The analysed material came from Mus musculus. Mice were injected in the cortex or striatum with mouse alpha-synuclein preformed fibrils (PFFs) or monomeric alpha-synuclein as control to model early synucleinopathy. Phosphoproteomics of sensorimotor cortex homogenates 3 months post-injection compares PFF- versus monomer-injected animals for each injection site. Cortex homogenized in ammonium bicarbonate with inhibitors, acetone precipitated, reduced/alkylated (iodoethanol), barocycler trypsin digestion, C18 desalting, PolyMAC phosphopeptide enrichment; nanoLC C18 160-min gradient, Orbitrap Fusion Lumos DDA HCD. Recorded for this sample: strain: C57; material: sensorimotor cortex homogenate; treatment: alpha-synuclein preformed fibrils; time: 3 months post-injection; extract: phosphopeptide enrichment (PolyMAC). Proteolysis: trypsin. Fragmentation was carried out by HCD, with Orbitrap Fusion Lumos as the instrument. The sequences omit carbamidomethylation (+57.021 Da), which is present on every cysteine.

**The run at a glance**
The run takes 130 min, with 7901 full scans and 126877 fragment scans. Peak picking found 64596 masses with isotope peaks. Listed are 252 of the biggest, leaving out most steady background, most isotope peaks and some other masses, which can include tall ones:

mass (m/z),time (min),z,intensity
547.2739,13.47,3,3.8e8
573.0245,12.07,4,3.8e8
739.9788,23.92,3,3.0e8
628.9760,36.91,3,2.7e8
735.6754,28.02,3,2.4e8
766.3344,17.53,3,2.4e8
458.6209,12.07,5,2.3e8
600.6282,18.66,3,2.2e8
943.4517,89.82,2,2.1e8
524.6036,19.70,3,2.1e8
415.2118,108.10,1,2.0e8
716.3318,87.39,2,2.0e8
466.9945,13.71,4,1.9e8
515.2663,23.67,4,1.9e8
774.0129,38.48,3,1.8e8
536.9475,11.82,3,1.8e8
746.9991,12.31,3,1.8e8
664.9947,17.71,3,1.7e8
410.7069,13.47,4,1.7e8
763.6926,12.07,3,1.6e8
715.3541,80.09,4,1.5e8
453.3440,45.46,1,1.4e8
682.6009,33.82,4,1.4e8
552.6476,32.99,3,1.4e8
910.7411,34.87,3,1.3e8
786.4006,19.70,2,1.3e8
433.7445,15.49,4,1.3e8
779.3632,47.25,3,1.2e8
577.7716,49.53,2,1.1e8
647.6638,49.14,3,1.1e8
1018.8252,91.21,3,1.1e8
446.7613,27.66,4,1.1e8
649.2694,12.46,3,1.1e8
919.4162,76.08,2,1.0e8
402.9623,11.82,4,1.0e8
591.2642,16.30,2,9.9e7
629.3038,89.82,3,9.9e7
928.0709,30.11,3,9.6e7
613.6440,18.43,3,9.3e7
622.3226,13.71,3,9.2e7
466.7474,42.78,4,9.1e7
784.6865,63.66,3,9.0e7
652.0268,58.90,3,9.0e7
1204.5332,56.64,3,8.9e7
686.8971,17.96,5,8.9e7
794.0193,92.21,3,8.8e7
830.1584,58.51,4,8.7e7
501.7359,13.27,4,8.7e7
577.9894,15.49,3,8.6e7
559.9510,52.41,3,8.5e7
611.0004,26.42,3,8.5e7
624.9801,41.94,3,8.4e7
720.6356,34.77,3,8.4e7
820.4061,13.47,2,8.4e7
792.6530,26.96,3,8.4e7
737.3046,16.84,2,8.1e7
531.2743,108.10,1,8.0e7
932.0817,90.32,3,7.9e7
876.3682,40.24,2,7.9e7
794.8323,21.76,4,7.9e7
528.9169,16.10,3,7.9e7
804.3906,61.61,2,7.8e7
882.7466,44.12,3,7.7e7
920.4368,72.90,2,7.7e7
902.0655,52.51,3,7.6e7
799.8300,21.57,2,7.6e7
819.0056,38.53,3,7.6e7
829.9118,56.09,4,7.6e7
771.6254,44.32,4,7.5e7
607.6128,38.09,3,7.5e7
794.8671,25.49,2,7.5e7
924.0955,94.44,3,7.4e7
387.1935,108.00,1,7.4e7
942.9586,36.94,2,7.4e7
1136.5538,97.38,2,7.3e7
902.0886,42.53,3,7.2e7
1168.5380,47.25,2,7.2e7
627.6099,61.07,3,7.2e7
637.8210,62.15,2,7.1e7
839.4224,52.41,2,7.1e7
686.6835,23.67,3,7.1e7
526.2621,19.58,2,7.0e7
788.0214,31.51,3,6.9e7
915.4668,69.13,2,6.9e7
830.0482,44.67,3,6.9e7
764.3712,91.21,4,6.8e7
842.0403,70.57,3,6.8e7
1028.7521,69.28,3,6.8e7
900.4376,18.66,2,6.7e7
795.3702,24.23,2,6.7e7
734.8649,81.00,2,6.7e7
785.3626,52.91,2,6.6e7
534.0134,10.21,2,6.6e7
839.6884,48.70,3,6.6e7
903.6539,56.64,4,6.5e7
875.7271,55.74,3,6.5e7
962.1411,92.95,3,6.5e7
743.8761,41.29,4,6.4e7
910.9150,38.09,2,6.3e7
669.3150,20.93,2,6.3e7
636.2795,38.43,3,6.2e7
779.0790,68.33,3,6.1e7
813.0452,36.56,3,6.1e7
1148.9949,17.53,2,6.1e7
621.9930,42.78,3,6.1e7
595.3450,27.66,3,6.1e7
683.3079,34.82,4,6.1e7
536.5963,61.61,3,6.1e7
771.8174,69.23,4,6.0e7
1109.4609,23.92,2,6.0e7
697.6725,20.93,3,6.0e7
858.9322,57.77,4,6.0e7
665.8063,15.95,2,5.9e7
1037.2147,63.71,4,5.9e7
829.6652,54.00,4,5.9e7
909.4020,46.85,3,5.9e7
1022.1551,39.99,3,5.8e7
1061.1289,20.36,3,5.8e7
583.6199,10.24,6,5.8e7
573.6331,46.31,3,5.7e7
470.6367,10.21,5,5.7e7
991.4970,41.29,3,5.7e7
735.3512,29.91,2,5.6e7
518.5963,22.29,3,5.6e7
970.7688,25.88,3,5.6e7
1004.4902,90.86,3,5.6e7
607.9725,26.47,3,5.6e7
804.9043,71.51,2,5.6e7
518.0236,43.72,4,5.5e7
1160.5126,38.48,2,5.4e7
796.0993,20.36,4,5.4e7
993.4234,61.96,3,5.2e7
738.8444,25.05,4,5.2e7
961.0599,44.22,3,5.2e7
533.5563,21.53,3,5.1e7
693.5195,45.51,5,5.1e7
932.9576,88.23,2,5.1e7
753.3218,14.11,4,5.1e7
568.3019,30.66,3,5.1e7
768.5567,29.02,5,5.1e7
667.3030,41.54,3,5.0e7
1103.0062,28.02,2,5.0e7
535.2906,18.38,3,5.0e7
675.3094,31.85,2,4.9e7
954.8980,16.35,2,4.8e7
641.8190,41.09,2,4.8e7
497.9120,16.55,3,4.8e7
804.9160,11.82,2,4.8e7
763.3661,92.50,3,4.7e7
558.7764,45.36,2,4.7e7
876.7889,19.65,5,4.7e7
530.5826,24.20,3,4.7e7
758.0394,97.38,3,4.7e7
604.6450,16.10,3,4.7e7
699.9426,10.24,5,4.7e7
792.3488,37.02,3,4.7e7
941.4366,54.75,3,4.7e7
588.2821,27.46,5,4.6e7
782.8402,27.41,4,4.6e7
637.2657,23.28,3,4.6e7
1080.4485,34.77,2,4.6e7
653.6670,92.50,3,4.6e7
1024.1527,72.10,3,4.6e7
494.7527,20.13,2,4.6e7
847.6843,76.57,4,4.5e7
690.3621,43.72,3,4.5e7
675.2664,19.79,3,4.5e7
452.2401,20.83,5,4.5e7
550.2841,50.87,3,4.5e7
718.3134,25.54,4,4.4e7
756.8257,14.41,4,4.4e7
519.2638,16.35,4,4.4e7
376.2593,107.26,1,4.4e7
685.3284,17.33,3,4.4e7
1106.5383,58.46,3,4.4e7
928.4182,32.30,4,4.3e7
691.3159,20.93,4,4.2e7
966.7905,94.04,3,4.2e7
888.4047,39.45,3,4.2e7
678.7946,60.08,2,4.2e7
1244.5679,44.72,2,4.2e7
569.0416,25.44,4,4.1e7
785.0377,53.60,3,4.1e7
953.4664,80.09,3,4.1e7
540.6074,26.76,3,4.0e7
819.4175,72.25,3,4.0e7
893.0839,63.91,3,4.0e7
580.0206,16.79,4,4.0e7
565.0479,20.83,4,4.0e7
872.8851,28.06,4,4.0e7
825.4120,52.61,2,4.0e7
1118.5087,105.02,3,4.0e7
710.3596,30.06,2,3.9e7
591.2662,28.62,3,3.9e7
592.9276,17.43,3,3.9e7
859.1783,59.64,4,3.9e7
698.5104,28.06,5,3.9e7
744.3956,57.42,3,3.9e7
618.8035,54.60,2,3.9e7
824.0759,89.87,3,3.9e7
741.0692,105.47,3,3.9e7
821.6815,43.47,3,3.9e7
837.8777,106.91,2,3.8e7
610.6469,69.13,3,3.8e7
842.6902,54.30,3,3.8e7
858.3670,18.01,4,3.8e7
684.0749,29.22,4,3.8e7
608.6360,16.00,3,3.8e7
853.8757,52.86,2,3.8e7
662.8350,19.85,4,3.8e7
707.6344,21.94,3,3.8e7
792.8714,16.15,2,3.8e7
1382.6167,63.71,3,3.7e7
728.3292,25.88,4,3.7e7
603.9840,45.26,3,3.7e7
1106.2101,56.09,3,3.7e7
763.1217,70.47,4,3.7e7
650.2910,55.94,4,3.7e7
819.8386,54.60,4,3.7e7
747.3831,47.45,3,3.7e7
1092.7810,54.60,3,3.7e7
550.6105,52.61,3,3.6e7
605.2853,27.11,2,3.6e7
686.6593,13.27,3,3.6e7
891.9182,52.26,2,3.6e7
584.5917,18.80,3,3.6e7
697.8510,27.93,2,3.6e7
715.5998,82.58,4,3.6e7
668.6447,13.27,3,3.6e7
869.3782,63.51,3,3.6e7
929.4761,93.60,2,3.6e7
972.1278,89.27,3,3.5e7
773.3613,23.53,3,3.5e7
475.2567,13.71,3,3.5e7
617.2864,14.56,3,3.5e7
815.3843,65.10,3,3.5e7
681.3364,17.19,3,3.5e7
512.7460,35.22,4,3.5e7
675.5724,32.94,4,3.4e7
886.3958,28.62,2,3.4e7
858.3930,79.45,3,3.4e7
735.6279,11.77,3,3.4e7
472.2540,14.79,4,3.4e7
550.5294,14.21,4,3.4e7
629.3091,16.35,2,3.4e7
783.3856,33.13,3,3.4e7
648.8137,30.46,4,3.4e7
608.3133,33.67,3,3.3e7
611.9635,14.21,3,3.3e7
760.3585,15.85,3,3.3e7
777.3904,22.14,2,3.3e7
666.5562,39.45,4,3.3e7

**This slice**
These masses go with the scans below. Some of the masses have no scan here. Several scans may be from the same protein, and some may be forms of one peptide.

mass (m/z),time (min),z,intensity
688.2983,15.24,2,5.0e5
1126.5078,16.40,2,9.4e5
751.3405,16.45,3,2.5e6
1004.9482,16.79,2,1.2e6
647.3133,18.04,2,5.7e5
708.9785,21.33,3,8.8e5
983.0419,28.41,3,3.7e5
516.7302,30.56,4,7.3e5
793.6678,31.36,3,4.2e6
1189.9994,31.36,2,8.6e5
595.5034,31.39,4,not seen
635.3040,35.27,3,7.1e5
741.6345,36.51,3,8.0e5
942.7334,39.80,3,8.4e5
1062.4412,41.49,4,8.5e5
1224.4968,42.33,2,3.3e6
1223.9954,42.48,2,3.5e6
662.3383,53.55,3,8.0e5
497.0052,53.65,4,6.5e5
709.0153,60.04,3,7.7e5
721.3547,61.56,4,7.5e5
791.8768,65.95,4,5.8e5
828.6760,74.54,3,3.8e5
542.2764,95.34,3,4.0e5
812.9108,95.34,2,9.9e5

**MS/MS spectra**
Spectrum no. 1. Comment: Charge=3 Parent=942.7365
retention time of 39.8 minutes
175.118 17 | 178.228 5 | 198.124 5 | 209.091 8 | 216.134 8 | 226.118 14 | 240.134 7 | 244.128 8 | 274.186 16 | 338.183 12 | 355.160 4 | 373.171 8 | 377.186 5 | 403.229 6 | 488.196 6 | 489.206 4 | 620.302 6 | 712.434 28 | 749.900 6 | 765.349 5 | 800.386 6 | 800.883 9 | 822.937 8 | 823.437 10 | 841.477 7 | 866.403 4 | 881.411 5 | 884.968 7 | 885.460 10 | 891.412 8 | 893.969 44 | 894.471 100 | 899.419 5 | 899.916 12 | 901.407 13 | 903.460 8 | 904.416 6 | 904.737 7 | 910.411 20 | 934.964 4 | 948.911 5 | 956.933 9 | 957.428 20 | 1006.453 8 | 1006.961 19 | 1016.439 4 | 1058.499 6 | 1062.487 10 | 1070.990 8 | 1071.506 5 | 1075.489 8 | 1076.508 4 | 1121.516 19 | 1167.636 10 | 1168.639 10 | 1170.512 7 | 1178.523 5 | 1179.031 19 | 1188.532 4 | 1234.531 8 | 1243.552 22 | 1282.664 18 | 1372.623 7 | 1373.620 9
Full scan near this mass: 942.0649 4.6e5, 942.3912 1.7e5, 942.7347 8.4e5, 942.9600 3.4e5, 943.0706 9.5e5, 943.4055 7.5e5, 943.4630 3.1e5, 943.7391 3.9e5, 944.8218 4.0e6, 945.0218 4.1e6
Fragment assignments: [(175.12, "y1"), (338.18, "y2"), (901.41, "y7"), (1016.44, "y8"), (1372.62, "y11"), (800.39, "y13(2+)"), (244.13, "b2"), (373.17, "b3"), (488.20, "b4"), (899.42, "y15-H3PO4(2+)"), (956.93, "y16-H3PO4(2+)"), (1006.45, "y17-H3PO4(2+)"), (1178.52, "y20-H3PO4(2+)"), (226.12, "b2-H2O"), (355.16, "b3-H2O"), (216.13, "a2"), (800.88, "y13(2+)+i"), (957.43, "y16-H3PO4(2+)+i"), (1006.96, "y17-H3PO4(2+)+i"), (1373.62, "y11+i")]
Possible sequences:
  DKEDTQVDS(+79.97)EARPMKDETFGEYR [99%]

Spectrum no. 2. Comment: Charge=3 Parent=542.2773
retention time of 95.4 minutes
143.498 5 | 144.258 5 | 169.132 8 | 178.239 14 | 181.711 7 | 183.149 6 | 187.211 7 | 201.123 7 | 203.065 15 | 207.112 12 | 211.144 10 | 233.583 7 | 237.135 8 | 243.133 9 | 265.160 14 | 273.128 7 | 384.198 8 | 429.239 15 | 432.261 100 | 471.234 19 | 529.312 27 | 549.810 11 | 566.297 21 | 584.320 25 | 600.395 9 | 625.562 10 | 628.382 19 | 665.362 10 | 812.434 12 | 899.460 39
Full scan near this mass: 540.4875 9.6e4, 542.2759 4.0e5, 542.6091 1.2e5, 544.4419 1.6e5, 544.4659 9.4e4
Fragment assignments: [(432.26, "b4"), (529.31, "b5"), (265.16, "b5(2+)"), (628.38, "b6"), (549.81, "b10(2+)"), (203.07, "y2-H3PO4"), (429.24, "y4-H3PO4"), (566.30, "y5-H3PO4"), (665.36, "y6-H3PO4"), (812.43, "y7-H3PO4"), (899.46, "y8-H3PO4"), (237.14, "internal VH"), (471.23, "internal SFVH")]
Possible sequences:
  KGVFPVSFVHILS(+79.97)D [99%]

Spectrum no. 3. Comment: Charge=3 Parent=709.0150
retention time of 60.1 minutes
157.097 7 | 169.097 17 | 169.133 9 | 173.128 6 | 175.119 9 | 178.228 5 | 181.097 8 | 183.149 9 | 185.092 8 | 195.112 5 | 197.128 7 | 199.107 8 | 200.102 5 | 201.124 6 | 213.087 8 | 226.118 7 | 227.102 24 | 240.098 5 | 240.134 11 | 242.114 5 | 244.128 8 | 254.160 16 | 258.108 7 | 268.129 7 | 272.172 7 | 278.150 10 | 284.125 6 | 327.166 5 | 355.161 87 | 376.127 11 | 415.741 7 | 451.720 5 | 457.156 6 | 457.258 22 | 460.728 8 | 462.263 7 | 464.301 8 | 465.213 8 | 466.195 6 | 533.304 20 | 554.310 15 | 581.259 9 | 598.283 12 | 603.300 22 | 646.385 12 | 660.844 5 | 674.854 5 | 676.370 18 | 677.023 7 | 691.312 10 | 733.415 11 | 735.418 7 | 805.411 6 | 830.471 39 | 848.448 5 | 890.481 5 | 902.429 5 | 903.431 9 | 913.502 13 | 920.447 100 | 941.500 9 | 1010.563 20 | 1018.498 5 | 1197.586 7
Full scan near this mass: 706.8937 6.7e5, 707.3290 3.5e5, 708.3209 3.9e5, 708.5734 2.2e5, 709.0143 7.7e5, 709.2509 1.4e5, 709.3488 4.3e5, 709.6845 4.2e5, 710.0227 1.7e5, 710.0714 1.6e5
Fragment assignments: [(175.12, "y1"), (462.26, "y4"), (533.30, "y5"), (646.39, "y6"), (733.42, "y7"), (830.47, "y8"), (415.74, "y8(2+)"), (603.30, "y11(2+)"), (254.16, "b2"), (464.30, "b4"), (676.37, "b6"), (805.41, "b7"), (920.45, "b8"), (460.73, "b8(2+)"), (913.50, "y9-H3PO4"), (457.26, "y9-H3PO4(2+)"), (1010.56, "y10-H3PO4"), (554.31, "y11-H3PO4(2+)"), (272.17, "b5-H2O(2+)"), (902.43, "b8-H2O"), (903.43, "b8-NH3"), (451.72, "b8-H2O(2+)"), (1197.59, "b11-H3PO4"), (157.10, "internal PS-CO"), (173.13, "internal SI-CO"), (185.09, "internal PS"), (195.11, "internal PP"), (201.12, "internal SI"), (213.09, "internal PD"), (376.13, "internal PPT(+79.97)"), (457.16, "internal PDED")]
Possible sequences:
  PRPLPDEDPPT(+79.97)PSIASLSR [99%]

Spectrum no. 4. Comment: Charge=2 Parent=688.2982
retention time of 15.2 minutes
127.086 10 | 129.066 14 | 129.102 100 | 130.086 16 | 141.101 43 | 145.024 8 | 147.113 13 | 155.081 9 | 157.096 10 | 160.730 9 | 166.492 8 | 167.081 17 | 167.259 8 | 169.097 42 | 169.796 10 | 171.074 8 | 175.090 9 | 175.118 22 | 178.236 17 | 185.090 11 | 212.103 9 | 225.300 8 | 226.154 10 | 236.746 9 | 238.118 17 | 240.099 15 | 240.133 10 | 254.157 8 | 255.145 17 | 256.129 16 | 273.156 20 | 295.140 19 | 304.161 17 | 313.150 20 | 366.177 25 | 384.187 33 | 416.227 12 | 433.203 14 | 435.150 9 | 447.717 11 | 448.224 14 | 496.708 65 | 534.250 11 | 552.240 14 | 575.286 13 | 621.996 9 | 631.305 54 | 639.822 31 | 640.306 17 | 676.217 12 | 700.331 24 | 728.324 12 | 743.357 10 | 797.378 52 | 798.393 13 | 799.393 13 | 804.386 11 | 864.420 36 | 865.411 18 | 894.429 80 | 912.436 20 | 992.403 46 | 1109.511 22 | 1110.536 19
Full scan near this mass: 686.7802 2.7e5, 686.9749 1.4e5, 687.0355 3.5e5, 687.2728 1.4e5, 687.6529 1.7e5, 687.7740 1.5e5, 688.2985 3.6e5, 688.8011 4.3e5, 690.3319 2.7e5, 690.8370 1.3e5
Fragment assignments: [(175.12, "y1"), (304.16, "y2"), (433.20, "y3"), (534.25, "y4"), (631.31, "y5"), (992.40, "y8"), (496.71, "y8(2+)"), (169.10, "b2"), (256.13, "b3"), (384.19, "b4"), (700.33, "y6-H3PO4"), (797.38, "y7-H3PO4"), (894.43, "y8-H3PO4"), (447.72, "y8-H3PO4(2+)"), (1109.51, "y10-H3PO4"), (238.12, "b3-H2O"), (366.18, "b4-H2O"), (141.10, "a2"), (157.10, "internal PS-CO"), (167.08, "internal PS-H2O"), (185.09, "internal PS"), (295.14, "internal PSQ-H2O"), (313.15, "internal PSQ")]
Possible sequences:
  APSQPPS(+79.97)PTEER [99%]

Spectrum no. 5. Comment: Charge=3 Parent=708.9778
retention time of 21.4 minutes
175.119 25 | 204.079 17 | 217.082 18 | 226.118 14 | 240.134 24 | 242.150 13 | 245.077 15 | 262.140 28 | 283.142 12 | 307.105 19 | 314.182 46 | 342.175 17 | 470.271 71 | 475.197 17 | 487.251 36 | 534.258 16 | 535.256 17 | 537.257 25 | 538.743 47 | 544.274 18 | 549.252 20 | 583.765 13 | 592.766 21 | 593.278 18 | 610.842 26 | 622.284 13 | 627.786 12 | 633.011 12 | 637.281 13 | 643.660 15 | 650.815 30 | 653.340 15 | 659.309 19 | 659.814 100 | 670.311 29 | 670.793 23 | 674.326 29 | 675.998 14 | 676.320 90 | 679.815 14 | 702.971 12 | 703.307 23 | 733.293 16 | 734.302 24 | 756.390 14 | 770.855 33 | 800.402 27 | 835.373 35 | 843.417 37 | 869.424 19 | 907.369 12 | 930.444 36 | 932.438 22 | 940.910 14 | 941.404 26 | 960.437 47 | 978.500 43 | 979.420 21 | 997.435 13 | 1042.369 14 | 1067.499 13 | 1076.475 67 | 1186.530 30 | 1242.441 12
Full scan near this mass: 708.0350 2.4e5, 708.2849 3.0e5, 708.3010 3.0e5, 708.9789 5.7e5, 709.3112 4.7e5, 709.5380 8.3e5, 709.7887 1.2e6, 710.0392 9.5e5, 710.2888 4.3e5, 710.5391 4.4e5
Fragment assignments: [(262.14, "y2"), (487.25, "y4"), (941.40, "y8"), (653.34, "b6"), (800.40, "b7"), (960.44, "b8"), (549.25, "b9(2+)"), (592.77, "b10(2+)"), (756.39, "y7-H3PO4"), (843.42, "y8-H3PO4"), (930.44, "y9-H3PO4"), (534.26, "y10-H3PO4(2+)"), (583.77, "b10-H2O(2+)"), (670.79, "b12-H2O(2+)"), (770.86, "b14-H3PO4(2+)"), (932.44, "a8"), (676.32, "p-H3PO4(3+)"), (702.97, "p-H2O(3+)"), (703.31, "p-NH3(3+)")]
Possible sequences:
  SPRPQSFCHSSSIS(+79.97)PQDK [70%]
  SPRPQSFCHSSS(+79.97)ISPQDK [25%]
The site of the modification is ambiguous.

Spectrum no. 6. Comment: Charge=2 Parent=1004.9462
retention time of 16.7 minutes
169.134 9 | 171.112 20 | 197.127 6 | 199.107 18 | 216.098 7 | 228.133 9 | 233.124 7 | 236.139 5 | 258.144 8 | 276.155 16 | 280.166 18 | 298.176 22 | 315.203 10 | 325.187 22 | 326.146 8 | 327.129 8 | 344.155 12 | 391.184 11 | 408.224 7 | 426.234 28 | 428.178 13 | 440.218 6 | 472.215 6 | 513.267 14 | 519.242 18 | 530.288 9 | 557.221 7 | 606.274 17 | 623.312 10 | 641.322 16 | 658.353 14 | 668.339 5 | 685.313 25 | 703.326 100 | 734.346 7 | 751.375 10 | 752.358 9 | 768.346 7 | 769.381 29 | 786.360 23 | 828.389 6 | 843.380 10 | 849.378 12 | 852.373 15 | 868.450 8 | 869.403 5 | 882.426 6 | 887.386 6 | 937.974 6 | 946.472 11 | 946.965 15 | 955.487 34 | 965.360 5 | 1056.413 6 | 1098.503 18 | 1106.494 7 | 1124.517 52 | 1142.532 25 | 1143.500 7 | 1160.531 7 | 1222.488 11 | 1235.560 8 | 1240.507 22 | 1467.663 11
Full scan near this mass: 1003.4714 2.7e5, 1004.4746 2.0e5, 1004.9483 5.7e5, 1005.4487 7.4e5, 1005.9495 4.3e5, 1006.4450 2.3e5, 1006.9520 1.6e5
Fragment assignments: [(276.16, "y2"), (391.18, "y3"), (519.24, "y5"), (606.27, "y6"), (703.33, "y7"), (1056.41, "y10"), (1240.51, "y12"), (199.11, "b2"), (298.18, "b3"), (426.23, "b4"), (513.27, "b5"), (641.32, "b6"), (769.38, "b7"), (258.14, "y2-H2O"), (685.31, "y7-H2O"), (786.36, "y8-H3PO4"), (1142.53, "y12-H3PO4"), (1222.49, "y12-H2O"), (280.17, "b3-H2O"), (408.22, "b4-H2O"), (623.31, "b6-H2O"), (751.38, "b7-H2O"), (752.36, "b7-NH3"), (171.11, "a2"), (169.13, "internal PV-CO"), (197.13, "internal PV"), (216.10, "internal QS"), (228.13, "internal VQ"), (325.19, "internal PVQ"), (326.15, "internal QSQ-H2O"), (344.16, "internal QSQ"), (428.18, "internal PSGAD"), (472.22, "internal QSQQ"), (557.22, "internal PSGADE"), (668.34, "internal PVQSQQ")]
Possible sequences:
  TPVQSQQPSATT(+79.97)PSGADEK [95%]

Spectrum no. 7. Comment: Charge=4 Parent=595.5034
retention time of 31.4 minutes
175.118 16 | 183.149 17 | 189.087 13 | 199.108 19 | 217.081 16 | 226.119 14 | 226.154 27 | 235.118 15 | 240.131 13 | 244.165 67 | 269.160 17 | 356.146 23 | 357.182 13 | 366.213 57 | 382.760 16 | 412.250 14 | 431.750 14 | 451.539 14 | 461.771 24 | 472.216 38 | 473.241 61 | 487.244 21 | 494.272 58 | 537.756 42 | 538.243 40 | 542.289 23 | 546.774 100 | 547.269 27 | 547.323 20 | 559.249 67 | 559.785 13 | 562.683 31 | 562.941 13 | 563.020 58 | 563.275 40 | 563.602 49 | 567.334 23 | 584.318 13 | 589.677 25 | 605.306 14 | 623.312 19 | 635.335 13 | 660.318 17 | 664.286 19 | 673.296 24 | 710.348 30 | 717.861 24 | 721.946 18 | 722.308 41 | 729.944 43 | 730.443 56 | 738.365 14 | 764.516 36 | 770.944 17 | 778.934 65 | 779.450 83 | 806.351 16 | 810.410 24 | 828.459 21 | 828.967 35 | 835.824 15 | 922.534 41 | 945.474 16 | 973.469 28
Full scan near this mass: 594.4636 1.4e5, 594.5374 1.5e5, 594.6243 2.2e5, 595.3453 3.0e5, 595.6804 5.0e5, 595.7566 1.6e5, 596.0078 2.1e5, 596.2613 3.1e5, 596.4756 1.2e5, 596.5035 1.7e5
Fragment assignments: [(269.16, "y2"), (366.21, "y3"), (494.27, "y5"), (623.31, "y6"), (710.35, "y7"), (357.18, "b3"), (472.22, "b4"), (559.25, "b5"), (722.31, "b6"), (605.31, "y6-H2O"), (673.30, "b12-H3PO4(2+)")]
Possible sequences:
  RAEDSYTS(+79.97)QHTSPESEGAPHL [40%]
  RAEDSYT(+79.97)SQHTSPESEGAPHL [40%]
  RAEDSYTSQHTS(+79.97)PESEGAPHL [10%]
The site of the modification is ambiguous.

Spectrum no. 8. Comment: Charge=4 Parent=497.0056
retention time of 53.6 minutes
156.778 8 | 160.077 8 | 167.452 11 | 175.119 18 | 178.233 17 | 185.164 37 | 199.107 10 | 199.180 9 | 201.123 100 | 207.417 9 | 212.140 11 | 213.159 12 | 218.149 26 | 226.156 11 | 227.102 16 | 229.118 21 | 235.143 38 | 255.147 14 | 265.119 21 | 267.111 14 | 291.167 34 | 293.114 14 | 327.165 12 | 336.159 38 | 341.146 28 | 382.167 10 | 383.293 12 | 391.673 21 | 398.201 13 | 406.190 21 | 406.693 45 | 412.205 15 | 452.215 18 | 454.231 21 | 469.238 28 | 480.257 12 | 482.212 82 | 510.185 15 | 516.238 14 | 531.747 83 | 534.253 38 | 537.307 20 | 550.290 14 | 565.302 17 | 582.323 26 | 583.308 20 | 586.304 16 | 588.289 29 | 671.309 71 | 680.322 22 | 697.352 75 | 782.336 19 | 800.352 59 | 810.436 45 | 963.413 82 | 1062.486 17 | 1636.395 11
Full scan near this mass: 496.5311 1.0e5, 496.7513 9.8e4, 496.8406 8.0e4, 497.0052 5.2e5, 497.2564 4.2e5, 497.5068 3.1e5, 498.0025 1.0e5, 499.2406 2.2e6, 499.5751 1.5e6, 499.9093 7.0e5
Fragment assignments: [(291.17, "y3"), (406.19, "y4"), (534.25, "y5"), (671.31, "y6"), (336.16, "y6(2+)"), (800.35, "y7"), (963.41, "y8"), (482.21, "y8(2+)"), (1062.49, "y9"), (531.75, "y9(2+)"), (588.29, "y10(2+)"), (586.30, "y15(3+)"), (229.12, "b2"), (583.31, "b5"), (697.35, "b6"), (810.44, "b7"), (516.24, "y5-H2O"), (782.34, "y7-H2O"), (391.67, "y7-H2O(2+)"), (565.30, "b5-H2O"), (680.32, "b6-NH3"), (201.12, "a2"), (185.16, "internal LV-CO"), (199.11, "internal PE-CO"), (213.16, "internal LV"), (226.16, "internal KP"), (227.10, "internal PE"), (265.12, "internal YE-CO"), (267.11, "internal EH"), (293.11, "internal YE"), (341.15, "internal PEN"), (454.23, "internal PENL"), (469.24, "internal KPEN")]
Possible sequences:
  DIKPENLLVYEHQDGSK [99%]

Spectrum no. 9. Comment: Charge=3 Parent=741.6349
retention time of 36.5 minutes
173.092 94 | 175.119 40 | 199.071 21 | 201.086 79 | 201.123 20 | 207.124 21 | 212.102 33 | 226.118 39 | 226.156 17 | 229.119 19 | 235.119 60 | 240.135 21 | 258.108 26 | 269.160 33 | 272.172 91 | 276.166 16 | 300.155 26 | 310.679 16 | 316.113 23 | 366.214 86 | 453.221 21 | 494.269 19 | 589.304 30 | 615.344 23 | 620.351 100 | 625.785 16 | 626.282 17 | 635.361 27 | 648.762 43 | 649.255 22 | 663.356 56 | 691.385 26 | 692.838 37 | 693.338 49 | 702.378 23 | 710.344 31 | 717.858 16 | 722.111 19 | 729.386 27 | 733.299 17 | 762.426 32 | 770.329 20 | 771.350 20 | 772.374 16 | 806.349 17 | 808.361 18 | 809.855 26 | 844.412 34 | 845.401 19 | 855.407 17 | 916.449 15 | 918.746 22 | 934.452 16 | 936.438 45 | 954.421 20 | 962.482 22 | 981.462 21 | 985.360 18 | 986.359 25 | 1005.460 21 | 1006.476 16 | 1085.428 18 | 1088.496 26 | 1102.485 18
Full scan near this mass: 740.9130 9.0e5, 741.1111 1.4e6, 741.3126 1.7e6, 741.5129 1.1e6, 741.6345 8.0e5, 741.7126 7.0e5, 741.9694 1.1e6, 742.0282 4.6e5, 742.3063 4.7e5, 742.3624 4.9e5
Fragment assignments: [(269.16, "y2"), (366.21, "y3"), (494.27, "y5"), (710.34, "y7"), (936.44, "y9"), (201.09, "b2"), (316.11, "b3"), (1005.46, "y10-H3PO4"), (1085.43, "y10-H2O"), (173.09, "a2"), (226.12, "internal GAP"), (258.11, "internal EGA")]
Possible sequences:
  AEDSYTSQHTS(+79.97)PESEGAPHL [80%]
  something unlisted [20%]

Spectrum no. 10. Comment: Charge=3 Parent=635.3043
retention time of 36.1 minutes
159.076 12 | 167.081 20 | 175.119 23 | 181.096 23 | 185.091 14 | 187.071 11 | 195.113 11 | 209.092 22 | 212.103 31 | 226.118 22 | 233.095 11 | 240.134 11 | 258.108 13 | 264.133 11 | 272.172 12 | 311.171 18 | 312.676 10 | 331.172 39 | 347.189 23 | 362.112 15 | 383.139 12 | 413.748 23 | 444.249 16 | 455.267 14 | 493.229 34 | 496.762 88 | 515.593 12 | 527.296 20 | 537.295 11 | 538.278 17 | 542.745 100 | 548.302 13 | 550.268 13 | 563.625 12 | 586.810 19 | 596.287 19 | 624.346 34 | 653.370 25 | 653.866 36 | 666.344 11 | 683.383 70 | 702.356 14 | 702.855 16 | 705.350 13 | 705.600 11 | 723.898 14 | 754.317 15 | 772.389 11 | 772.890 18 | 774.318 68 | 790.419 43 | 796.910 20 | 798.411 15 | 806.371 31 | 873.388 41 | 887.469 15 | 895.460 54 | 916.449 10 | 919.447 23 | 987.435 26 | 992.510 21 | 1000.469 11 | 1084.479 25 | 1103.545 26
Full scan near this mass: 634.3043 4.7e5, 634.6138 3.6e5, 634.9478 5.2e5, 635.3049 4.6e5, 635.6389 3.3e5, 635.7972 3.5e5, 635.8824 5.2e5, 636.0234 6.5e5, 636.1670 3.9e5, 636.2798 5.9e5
Fragment assignments: [(175.12, "y1"), (272.17, "y2"), (527.30, "y5"), (624.35, "y6"), (312.68, "y6(2+)"), (493.23, "y9(2+)"), (806.37, "b6"), (919.45, "b7"), (774.32, "y7-NH3"), (347.19, "y7-H3PO4(2+)"), (790.42, "y8-H3PO4"), (887.47, "y9-H3PO4"), (362.11, "internal PPS(+79.97)")]
Possible sequences:
  KYQEQELPPS(+79.97)PPSAPR [99%]

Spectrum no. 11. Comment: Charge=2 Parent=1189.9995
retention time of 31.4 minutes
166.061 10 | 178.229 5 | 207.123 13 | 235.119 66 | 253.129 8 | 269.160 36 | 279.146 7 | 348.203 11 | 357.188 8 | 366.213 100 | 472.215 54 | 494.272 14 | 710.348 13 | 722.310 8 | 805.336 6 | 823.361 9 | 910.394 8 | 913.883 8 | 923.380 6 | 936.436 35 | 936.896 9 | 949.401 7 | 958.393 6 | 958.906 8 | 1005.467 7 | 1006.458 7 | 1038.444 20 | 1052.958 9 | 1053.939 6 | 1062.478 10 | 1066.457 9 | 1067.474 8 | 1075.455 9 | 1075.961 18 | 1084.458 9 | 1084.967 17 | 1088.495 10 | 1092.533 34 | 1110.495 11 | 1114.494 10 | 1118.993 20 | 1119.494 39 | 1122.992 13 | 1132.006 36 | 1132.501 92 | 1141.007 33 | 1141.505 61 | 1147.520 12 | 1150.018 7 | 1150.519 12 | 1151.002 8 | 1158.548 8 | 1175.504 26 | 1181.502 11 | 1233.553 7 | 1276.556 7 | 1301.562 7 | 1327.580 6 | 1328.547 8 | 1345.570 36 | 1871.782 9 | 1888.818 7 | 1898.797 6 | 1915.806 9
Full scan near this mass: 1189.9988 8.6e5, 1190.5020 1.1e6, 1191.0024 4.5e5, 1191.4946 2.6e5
Fragment assignments: [(269.16, "y2"), (366.21, "y3"), (494.27, "y5"), (710.35, "y7"), (936.44, "y9"), (357.19, "b3"), (472.22, "b4"), (722.31, "b6"), (823.36, "b7"), (910.39, "b8"), (1038.44, "b9"), (1175.50, "b10"), (1276.56, "b11"), (348.20, "y3-H2O"), (1005.47, "y10-H3PO4"), (1345.57, "b12-H3PO4"), (1915.81, "b18-H3PO4"), (1075.46, "b20-H3PO4(2+)"), (1147.52, "a10"), (1141.01, "p-H3PO4(2+)"), (207.12, "internal PH-CO"), (235.12, "internal PH"), (1075.96, "b20-H3PO4(2+)+i"), (1141.51, "p-H3PO4(2+)+i")]
Possible sequences:
  RAEDSYTSQHTS(+79.97)PESEGAPHL [98%]

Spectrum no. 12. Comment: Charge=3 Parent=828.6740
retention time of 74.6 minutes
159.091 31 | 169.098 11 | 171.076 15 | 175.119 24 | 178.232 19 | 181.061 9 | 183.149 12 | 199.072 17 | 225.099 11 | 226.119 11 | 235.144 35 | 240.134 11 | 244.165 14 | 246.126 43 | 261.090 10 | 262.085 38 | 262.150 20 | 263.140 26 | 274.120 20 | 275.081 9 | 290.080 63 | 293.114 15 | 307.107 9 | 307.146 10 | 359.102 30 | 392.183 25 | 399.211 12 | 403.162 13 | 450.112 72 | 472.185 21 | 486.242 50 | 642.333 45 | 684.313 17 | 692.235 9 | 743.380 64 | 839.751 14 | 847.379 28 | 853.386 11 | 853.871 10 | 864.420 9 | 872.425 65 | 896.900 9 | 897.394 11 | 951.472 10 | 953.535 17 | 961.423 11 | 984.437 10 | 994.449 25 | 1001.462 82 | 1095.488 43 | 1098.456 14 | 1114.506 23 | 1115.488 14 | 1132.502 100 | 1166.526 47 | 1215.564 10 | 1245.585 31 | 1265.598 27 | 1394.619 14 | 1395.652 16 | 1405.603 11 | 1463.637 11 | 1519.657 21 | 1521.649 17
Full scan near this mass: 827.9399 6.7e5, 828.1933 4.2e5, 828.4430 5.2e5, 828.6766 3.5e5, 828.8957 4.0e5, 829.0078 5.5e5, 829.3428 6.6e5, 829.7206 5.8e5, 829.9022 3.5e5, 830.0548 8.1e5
Fragment assignments: [(175.12, "y1"), (262.15, "y2"), (399.21, "y3"), (486.24, "y4"), (642.33, "y6"), (743.38, "y7"), (872.43, "y8"), (1001.46, "y9"), (1132.50, "y10"), (1245.59, "y11"), (1405.60, "y12"), (1519.66, "y14"), (853.39, "y15(2+)"), (896.90, "y16(2+)"), (961.42, "y17(2+)"), (290.08, "b2"), (450.11, "b3"), (692.24, "b5"), (984.44, "y9-NH3"), (1114.51, "y10-H2O"), (1115.49, "y10-NH3"), (262.09, "a2"), (225.10, "internal SH"), (246.13, "internal CI-CO"), (261.09, "internal ME"), (274.12, "internal CI"), (275.08, "internal GGC"), (403.16, "internal ECI"), (159.09, "imm. W"), (897.39, "y16(2+)+i")]
Possible sequences:
  CECIESWGGCIMEETGVSHSR [99%]
Probably mixed in: VYEVATFYTMYNR (2+), giving b2 263.14, b3 392.18, y5 684.31, y6 847.38, y7 994.45, y8 1095.49, y9 1166.53, y10 1265.60

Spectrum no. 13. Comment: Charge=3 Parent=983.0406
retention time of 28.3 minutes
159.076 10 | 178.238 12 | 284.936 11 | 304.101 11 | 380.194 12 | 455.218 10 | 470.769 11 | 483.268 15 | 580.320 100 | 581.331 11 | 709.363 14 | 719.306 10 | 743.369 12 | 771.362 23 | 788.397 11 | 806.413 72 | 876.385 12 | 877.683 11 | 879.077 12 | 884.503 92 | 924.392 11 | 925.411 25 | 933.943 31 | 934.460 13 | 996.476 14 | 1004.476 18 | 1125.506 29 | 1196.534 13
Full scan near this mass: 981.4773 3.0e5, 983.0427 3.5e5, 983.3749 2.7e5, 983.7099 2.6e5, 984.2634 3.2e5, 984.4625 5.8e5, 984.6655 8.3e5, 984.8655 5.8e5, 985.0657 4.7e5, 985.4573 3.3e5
Fragment assignments: no ion series assigned
Possible sequences: no confident match

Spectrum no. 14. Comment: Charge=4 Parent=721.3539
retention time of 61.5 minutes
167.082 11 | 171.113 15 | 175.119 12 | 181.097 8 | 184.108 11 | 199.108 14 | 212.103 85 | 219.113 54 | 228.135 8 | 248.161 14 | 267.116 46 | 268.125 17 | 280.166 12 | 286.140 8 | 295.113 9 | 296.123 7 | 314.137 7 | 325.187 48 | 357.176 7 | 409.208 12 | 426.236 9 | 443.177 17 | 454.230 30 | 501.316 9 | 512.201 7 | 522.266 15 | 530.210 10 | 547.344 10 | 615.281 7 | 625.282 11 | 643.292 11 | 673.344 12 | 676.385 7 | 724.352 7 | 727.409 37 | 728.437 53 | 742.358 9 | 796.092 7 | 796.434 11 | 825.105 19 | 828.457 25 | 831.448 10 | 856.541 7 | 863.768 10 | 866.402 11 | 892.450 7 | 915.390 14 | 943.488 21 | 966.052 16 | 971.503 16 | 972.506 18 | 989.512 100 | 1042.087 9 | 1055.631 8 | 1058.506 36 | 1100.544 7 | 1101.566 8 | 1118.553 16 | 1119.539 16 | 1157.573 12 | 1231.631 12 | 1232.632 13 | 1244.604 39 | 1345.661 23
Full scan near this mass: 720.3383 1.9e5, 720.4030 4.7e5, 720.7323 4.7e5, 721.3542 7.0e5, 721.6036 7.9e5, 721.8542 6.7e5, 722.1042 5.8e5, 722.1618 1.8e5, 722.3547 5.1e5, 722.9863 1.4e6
Fragment assignments: [(175.12, "y1"), (728.44, "y6"), (856.54, "y7"), (1055.63, "y9"), (295.11, "b2"), (1345.66, "b23-H2O(2+)"), (267.12, "a2")]
Possible sequences:
  YMSSDTTS(+79.97)PELREHLAQKPVFLPR [25%]
  YMS(+79.97)SDTTSPELREHLAQKPVFLPR [10%]
  YMSS(+79.97)DTTSPELREHLAQKPVFLPR [10%]
  YMSSDTT(+79.97)SPELREHLAQKPVFLPR [5%]
  something unlisted [50%]
The site of the modification is ambiguous.

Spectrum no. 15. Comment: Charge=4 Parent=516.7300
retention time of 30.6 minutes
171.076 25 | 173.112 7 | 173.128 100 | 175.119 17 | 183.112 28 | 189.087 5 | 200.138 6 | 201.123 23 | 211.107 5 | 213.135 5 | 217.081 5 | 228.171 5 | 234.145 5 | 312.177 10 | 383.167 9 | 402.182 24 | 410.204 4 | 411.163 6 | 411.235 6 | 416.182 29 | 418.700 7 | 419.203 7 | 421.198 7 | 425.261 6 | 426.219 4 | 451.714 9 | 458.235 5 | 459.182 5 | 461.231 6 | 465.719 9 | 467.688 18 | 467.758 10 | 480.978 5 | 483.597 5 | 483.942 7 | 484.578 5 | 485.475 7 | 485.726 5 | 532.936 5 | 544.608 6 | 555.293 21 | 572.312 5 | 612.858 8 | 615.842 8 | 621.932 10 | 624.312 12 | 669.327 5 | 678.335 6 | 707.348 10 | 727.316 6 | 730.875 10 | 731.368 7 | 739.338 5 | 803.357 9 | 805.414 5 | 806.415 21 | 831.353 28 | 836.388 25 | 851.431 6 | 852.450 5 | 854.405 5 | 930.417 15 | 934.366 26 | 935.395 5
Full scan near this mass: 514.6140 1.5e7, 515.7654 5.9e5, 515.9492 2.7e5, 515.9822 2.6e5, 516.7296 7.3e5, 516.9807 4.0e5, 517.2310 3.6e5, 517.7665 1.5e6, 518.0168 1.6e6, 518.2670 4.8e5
Fragment assignments: [(234.15, "y2"), (458.24, "y4"), (555.29, "y5"), (934.37, "y8"), (467.69, "y8(2+)"), (727.32, "y12(2+)"), (621.93, "y16(3+)"), (201.12, "b2"), (624.31, "y6-H3PO4"), (739.34, "y7-H3PO4"), (836.39, "y8-H3PO4"), (418.70, "y8-H3PO4(2+)"), (678.34, "y12-H3PO4(2+)"), (183.11, "b2-H2O"), (173.13, "a2"), (189.09, "internal SE-CO"), (217.08, "internal SE"), (411.16, "internal SEGH"), (421.20, "internal HPW"), (419.20, "y8-H3PO4(2+)+i")]
Possible sequences:
  SISEGHPWHVPDS(+79.97)PSHSK [90%]

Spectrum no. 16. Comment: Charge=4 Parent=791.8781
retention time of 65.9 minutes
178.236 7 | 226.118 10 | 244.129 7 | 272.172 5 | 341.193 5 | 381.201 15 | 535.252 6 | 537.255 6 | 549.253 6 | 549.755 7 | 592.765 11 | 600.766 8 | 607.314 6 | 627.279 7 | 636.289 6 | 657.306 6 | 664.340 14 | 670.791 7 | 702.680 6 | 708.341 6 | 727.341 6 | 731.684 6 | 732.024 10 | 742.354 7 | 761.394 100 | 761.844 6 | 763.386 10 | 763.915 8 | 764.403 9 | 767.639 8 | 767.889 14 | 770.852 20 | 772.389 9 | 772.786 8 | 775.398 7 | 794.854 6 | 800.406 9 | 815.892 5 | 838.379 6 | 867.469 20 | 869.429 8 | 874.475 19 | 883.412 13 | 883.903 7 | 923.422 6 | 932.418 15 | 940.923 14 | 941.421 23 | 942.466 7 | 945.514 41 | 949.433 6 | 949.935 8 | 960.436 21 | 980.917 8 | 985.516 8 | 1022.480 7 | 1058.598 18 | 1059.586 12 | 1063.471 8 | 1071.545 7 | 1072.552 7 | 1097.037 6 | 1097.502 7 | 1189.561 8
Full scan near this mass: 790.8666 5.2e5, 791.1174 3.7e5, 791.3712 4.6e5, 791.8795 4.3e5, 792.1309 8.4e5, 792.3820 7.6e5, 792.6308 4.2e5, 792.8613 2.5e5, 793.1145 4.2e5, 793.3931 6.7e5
Fragment assignments: [(272.17, "y2"), (607.31, "y5"), (664.34, "y6"), (761.39, "y7"), (381.20, "y7(2+)"), (874.48, "y8"), (945.51, "y9"), (1058.60, "y10"), (763.92, "y14(2+)"), (341.19, "b3"), (800.41, "b7"), (960.44, "b8"), (1097.50, "b9"), (549.25, "b9(2+)"), (592.77, "b10(2+)"), (985.52, "y19-H3PO4(2+)"), (627.28, "b11-H3PO4(2+)"), (670.79, "b12-H3PO4(2+)"), (727.34, "b13-H3PO4(2+)"), (770.85, "b14-H3PO4(2+)"), (883.41, "b16-H3PO4(2+)"), (940.92, "b17-H3PO4(2+)"), (1097.04, "b20-H3PO4(2+)"), (226.12, "internal PQ"), (244.13, "internal DK"), (549.76, "b9(2+)+i"), (941.42, "b17-H3PO4(2+)+i")]
Possible sequences:
  SPRPQSFCHSS(+79.97)SISPQDKLALPGFSTPR [50%]
  SPRPQSFCHSSS(+79.97)ISPQDKLALPGFSTPR [30%]
  SPRPQSFCHSSSIS(+79.97)PQDKLALPGFSTPR [10%]
  SPRPQSFCHS(+79.97)SSISPQDKLALPGFSTPR [10%]
The site of the modification is ambiguous.

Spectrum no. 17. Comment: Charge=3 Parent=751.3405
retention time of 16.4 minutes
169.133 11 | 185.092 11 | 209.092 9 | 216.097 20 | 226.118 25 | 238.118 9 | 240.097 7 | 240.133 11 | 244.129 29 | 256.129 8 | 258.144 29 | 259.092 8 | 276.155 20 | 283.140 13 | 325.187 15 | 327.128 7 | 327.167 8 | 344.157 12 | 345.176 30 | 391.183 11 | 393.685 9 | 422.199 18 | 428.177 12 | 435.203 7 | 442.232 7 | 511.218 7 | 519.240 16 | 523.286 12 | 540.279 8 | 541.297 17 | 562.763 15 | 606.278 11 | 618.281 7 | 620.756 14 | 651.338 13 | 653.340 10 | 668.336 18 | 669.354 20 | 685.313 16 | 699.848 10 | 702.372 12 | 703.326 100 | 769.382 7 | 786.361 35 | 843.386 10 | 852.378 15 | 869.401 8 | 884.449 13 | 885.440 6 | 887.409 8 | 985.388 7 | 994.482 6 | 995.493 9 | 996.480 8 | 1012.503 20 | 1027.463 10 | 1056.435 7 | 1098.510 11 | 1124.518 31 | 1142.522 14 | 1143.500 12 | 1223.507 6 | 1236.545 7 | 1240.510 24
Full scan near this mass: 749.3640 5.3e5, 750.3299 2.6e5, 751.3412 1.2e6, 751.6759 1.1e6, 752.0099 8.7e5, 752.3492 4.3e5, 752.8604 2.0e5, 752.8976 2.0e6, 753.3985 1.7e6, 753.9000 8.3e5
Relative to scan 6, the neutral mass is about 243.12 Da heavier. The peaks in common include that scan's y2, y3, y5, y6, y7, y10 and y12. Moved by the same mass: scan 6's b2 to 442.23 (b4 here), b3 to 541.30 (b5 here), b4 to 669.35 (b6 here), b6 to 884.45 (b8 here), b7 to 1012.50 (b9 here).
Fragment assignments: [(276.16, "y2"), (391.18, "y3"), (519.24, "y5"), (606.28, "y6"), (703.33, "y7"), (985.39, "y9"), (1056.44, "y10"), (1240.51, "y12"), (620.76, "y12(2+)"), (244.13, "b2"), (345.18, "b3"), (442.23, "b4"), (541.30, "b5"), (669.35, "b6"), (884.45, "b8"), (1012.50, "b9"), (258.14, "y2-H2O"), (685.31, "y7-H2O"), (786.36, "y8-H3PO4"), (393.69, "y8-H3PO4(2+)"), (887.41, "y9-H3PO4"), (1142.52, "y12-H3PO4"), (226.12, "b2-H2O"), (327.17, "b3-H2O"), (523.29, "b5-H2O"), (651.34, "b6-H2O"), (994.48, "b9-H2O"), (995.49, "b9-NH3"), (185.09, "internal PS"), (216.10, "internal QS"), (238.12, "internal PSA-H2O"), (256.13, "internal PSA"), (325.19, "internal PVQ"), (344.16, "internal QSQ"), (428.18, "internal PSGAD"), (540.28, "internal PVQSQ"), (668.34, "internal PVQSQQ")]
Possible sequences:
  DKTPVQSQQPSATT(+79.97)PSGADEK [98%]

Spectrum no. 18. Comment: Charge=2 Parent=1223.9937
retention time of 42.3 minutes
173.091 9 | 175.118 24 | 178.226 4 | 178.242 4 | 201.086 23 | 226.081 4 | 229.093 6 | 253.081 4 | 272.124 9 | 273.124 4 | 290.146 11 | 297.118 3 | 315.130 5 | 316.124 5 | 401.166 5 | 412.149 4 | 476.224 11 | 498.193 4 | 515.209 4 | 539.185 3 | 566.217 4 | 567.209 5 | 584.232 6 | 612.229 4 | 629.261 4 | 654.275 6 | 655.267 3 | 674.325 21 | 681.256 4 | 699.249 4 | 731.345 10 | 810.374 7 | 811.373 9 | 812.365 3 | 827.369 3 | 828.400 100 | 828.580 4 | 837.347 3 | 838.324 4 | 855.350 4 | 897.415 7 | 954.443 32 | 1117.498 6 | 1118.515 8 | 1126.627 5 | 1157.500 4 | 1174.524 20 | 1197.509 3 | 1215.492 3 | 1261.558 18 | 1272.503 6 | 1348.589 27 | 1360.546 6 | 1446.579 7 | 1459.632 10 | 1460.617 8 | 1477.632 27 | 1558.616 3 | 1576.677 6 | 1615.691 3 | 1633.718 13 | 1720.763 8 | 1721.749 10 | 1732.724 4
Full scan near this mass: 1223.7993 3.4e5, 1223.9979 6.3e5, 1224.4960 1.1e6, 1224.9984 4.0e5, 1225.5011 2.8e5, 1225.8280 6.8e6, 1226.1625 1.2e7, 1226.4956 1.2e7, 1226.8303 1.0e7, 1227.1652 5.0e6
Fragment assignments: [(175.12, "y1"), (290.15, "y2"), (476.22, "y3"), (674.33, "y5"), (731.35, "y6"), (828.40, "y7"), (1215.49, "y10"), (1272.50, "y11"), (1446.58, "y13"), (201.09, "b2"), (272.12, "b3"), (401.17, "b4"), (515.21, "b5"), (811.37, "y7-NH3"), (897.42, "y8-H3PO4"), (954.44, "y9-H3PO4"), (1117.50, "y10-H3PO4"), (1174.52, "y11-H3PO4"), (1261.56, "y12-H3PO4"), (1348.59, "y13-H3PO4"), (1477.63, "y14-H3PO4"), (1633.72, "y16-H3PO4"), (1720.76, "y17-H3PO4"), (612.23, "b6-NH3"), (855.35, "b9-NH3"), (173.09, "a2"), (229.09, "internal NN"), (297.12, "internal AEN-H2O"), (315.13, "internal AEN"), (316.12, "internal NNS")]
Possible sequences:
  AEAENNSGVESSGYGS(+79.97)PGPTWDR [99%]

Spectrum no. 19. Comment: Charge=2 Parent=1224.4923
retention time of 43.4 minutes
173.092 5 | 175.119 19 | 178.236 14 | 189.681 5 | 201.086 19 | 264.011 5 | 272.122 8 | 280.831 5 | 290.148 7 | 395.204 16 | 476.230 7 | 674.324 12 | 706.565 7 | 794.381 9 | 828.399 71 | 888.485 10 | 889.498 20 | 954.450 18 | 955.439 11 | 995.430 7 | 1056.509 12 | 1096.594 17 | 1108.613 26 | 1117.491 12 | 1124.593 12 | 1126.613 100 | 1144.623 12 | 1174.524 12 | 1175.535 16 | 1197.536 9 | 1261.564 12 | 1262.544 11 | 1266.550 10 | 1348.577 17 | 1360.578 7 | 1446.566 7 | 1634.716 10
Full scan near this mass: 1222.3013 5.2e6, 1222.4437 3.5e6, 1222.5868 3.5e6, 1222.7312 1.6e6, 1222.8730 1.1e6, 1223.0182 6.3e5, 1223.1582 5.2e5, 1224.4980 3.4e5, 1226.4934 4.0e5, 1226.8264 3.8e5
Fragment assignments: [(175.12, "y1"), (290.15, "y2"), (476.23, "y3"), (674.32, "y5"), (828.40, "y7"), (1446.57, "y13"), (201.09, "b2"), (272.12, "b3"), (954.45, "y9-H3PO4"), (1117.49, "y10-H3PO4"), (1174.52, "y11-H3PO4"), (1261.56, "y12-H3PO4"), (1348.58, "y13-H3PO4"), (173.09, "a2"), (1175.54, "y11-H3PO4+i")]
Possible sequences:
  AEAENNSGVESSGYGS(+79.97)PGPTWDR at M+1 [99%]

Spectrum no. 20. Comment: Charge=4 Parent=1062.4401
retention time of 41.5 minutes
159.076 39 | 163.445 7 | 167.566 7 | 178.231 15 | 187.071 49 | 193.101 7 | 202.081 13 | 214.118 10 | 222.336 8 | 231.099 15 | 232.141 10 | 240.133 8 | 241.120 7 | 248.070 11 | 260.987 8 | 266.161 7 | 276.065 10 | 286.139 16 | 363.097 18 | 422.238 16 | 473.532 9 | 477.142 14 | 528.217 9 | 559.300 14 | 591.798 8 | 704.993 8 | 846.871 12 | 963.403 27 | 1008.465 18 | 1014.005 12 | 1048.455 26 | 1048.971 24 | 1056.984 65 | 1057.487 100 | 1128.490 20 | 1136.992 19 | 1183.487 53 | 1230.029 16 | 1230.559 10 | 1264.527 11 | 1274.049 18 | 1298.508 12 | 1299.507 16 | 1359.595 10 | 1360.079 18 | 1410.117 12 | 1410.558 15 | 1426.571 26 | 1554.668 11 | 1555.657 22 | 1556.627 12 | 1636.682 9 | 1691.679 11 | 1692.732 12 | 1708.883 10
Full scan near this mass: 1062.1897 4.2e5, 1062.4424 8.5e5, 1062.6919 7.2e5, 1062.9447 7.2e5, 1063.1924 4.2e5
Fragment assignments: [(232.14, "y2"), (963.40, "y8"), (1183.49, "y10"), (1298.51, "y11"), (1426.57, "y12"), (1554.67, "y13"), (1008.47, "y17(2+)"), (1056.98, "y18(2+)"), (704.99, "y18(3+)"), (1136.99, "y19(2+)"), (187.07, "b2"), (286.14, "b3"), (1048.46, "y18-NH3(2+)"), (1128.49, "y19-NH3(2+)"), (1264.53, "y22-NH3(2+)"), (159.08, "a2"), (202.08, "internal NS"), (214.12, "internal VN"), (231.10, "internal TE"), (248.07, "internal SC"), (266.16, "internal HK"), (276.07, "internal CD"), (363.10, "internal SCD"), (422.24, "internal PPNL"), (477.14, "internal NSCD"), (559.30, "internal PPNLH"), (1057.49, "y18(2+)+i"), (1299.51, "y11+i")]
Possible sequences:
  DAVNSCDITEYCTGDSGQCPPNLHKQDGYSCNQNQGR at M+1 [65%]
  DAVNSCDITEYCTGDSGQ(+0.98)CPPNLHKQDGYSCNQNQGR [15%]
  DAVN(+0.98)SCDITEYCTGDSGQCPPNLHKQDGYSCNQNQGR [10%]

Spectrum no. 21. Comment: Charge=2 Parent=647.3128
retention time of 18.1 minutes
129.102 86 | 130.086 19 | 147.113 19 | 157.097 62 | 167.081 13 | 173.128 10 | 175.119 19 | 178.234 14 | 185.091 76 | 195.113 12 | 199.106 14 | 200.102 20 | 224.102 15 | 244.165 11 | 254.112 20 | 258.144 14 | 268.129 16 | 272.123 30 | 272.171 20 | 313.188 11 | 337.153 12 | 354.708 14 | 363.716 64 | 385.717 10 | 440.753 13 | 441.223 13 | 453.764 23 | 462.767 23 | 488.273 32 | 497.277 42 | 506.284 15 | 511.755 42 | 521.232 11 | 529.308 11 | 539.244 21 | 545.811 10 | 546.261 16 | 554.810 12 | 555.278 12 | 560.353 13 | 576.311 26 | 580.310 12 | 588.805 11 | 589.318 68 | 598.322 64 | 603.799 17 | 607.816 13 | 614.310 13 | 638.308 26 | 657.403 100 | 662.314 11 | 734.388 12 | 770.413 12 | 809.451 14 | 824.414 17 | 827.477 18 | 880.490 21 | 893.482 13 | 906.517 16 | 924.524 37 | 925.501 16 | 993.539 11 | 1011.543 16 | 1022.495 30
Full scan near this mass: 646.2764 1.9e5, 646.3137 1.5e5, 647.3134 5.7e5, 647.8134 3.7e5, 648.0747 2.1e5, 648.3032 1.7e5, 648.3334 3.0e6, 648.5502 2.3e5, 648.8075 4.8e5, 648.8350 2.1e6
Fragment assignments: [(147.11, "y1"), (560.35, "y5"), (657.40, "y6"), (824.41, "y7"), (1022.50, "y9"), (511.76, "y9(2+)"), (555.28, "y10(2+)"), (603.80, "y11(2+)"), (185.09, "b2"), (272.12, "b3"), (129.10, "y1-H2O"), (130.09, "y1-NH3"), (363.72, "y7-H3PO4(2+)"), (827.48, "y8-H3PO4"), (924.52, "y9-H3PO4"), (462.77, "y9-H3PO4(2+)"), (1011.54, "y10-H3PO4"), (506.28, "y10-H3PO4(2+)"), (546.26, "y10-H2O(2+)"), (554.81, "y11-H3PO4(2+)"), (167.08, "b2-H2O"), (254.11, "b3-H2O"), (539.24, "b6-H3PO4"), (157.10, "a2"), (598.32, "p-H3PO4(2+)"), (638.31, "p-H2O(2+)"), (199.11, "internal PT"), (258.14, "internal GSL")]
Possible sequences:
  SPSPTS(+79.97)PGSLRK [98%]

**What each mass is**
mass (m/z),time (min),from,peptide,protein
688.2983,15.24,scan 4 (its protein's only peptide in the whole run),APSQPPS(+79.97)PTEER,Gemin5 (rests on one peptide)
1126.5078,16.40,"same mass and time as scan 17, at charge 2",DKTPVQSQQPSATT(+79.97)PSGADEK,Psmd2
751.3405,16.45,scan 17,DKTPVQSQQPSATT(+79.97)PSGADEK,Psmd2
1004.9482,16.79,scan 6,TPVQSQQPSATT(+79.97)PSGADEK,Psmd2
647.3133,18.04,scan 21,SPSPTS(+79.97)PGSLRK,Dclk1
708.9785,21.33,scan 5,SPRPQSFCHSSSIS(+79.97)PQDK (site uncertain),Asap1
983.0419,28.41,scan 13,unknown,-
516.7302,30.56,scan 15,SISEGHPWHVPDS(+79.97)PSHSK,Syne2
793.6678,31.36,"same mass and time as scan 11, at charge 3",RAEDSYTSQHTS(+79.97)PESEGAPHL,Eps8l2
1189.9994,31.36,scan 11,RAEDSYTSQHTS(+79.97)PESEGAPHL,Eps8l2
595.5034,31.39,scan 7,RAEDSYTS(+79.97)QHTSPESEGAPHL (site uncertain),Eps8l2
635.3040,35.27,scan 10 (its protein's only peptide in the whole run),KYQEQELPPS(+79.97)PPSAPR,Rras (rests on one peptide)
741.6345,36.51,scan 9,AEDSYTSQHTS(+79.97)PESEGAPHL (uncertain),"Eps8l2, if the peptide is right"
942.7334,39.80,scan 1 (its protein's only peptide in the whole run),DKEDTQVDS(+79.97)EARPMKDETFGEYR,L1cam (rests on one peptide)
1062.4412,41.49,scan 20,DAVNSCDITEYCTGDSGQCPPNLHKQDGYSCNQNQGR at M+1 (modification uncertain),Adam23
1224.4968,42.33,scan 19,AEAENNSGVESSGYGS(+79.97)PGPTWDR at M+1,a variant or close relative of Dhx9
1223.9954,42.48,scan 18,AEAENNSGVESSGYGS(+79.97)PGPTWDR,a variant or close relative of Dhx9
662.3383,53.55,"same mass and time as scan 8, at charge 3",DIKPENLLVYEHQDGSK,Dclk1
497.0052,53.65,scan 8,DIKPENLLVYEHQDGSK,Dclk1
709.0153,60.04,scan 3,PRPLPDEDPPT(+79.97)PSIASLSR,Cckbr
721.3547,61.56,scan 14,YMSSDTTS(+79.97)PELREHLAQKPVFLPR (only a guess),"Sin3a, if the peptide is right"
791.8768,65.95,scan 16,SPRPQSFCHSS(+79.97)SISPQDKLALPGFSTPR (site uncertain),Asap1
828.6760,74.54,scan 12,CECIESWGGCIMEETGVSHSR,Adam23
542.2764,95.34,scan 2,KGVFPVSFVHILS(+79.97)D,Asap1
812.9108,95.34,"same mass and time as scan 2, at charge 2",KGVFPVSFVHILS(+79.97)D,Asap1

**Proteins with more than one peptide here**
- Scans 2, 5 and 16: 3 peptides of Arf-GAP with SH3 domain, ANK repeat and PH domain-containing protein 1 (Asap1, Q9QWY8). These scans cover residues 748-775 and 1134-1147 of its 1147 residues.
- Scans 6 and 17: 2 peptides of 26S proteasome non-ATPase regulatory subunit 2 (Psmd2, Q8VDM4). These scans cover residues 7-27 of its 908 residues.
- Scans 8 and 21: 2 peptides of Serine/threonine-protein kinase DCLK1 (Dclk1, Q9JLM8). These scans cover residues 332-343 and 527-543 of its 756 residues.
- Scans 12 and 20: 2 peptides of Disintegrin and metalloproteinase domain-containing protein 23 (Adam23, Q9R1V7). These scans cover residues 447-467 and 559-595 of its 829 residues.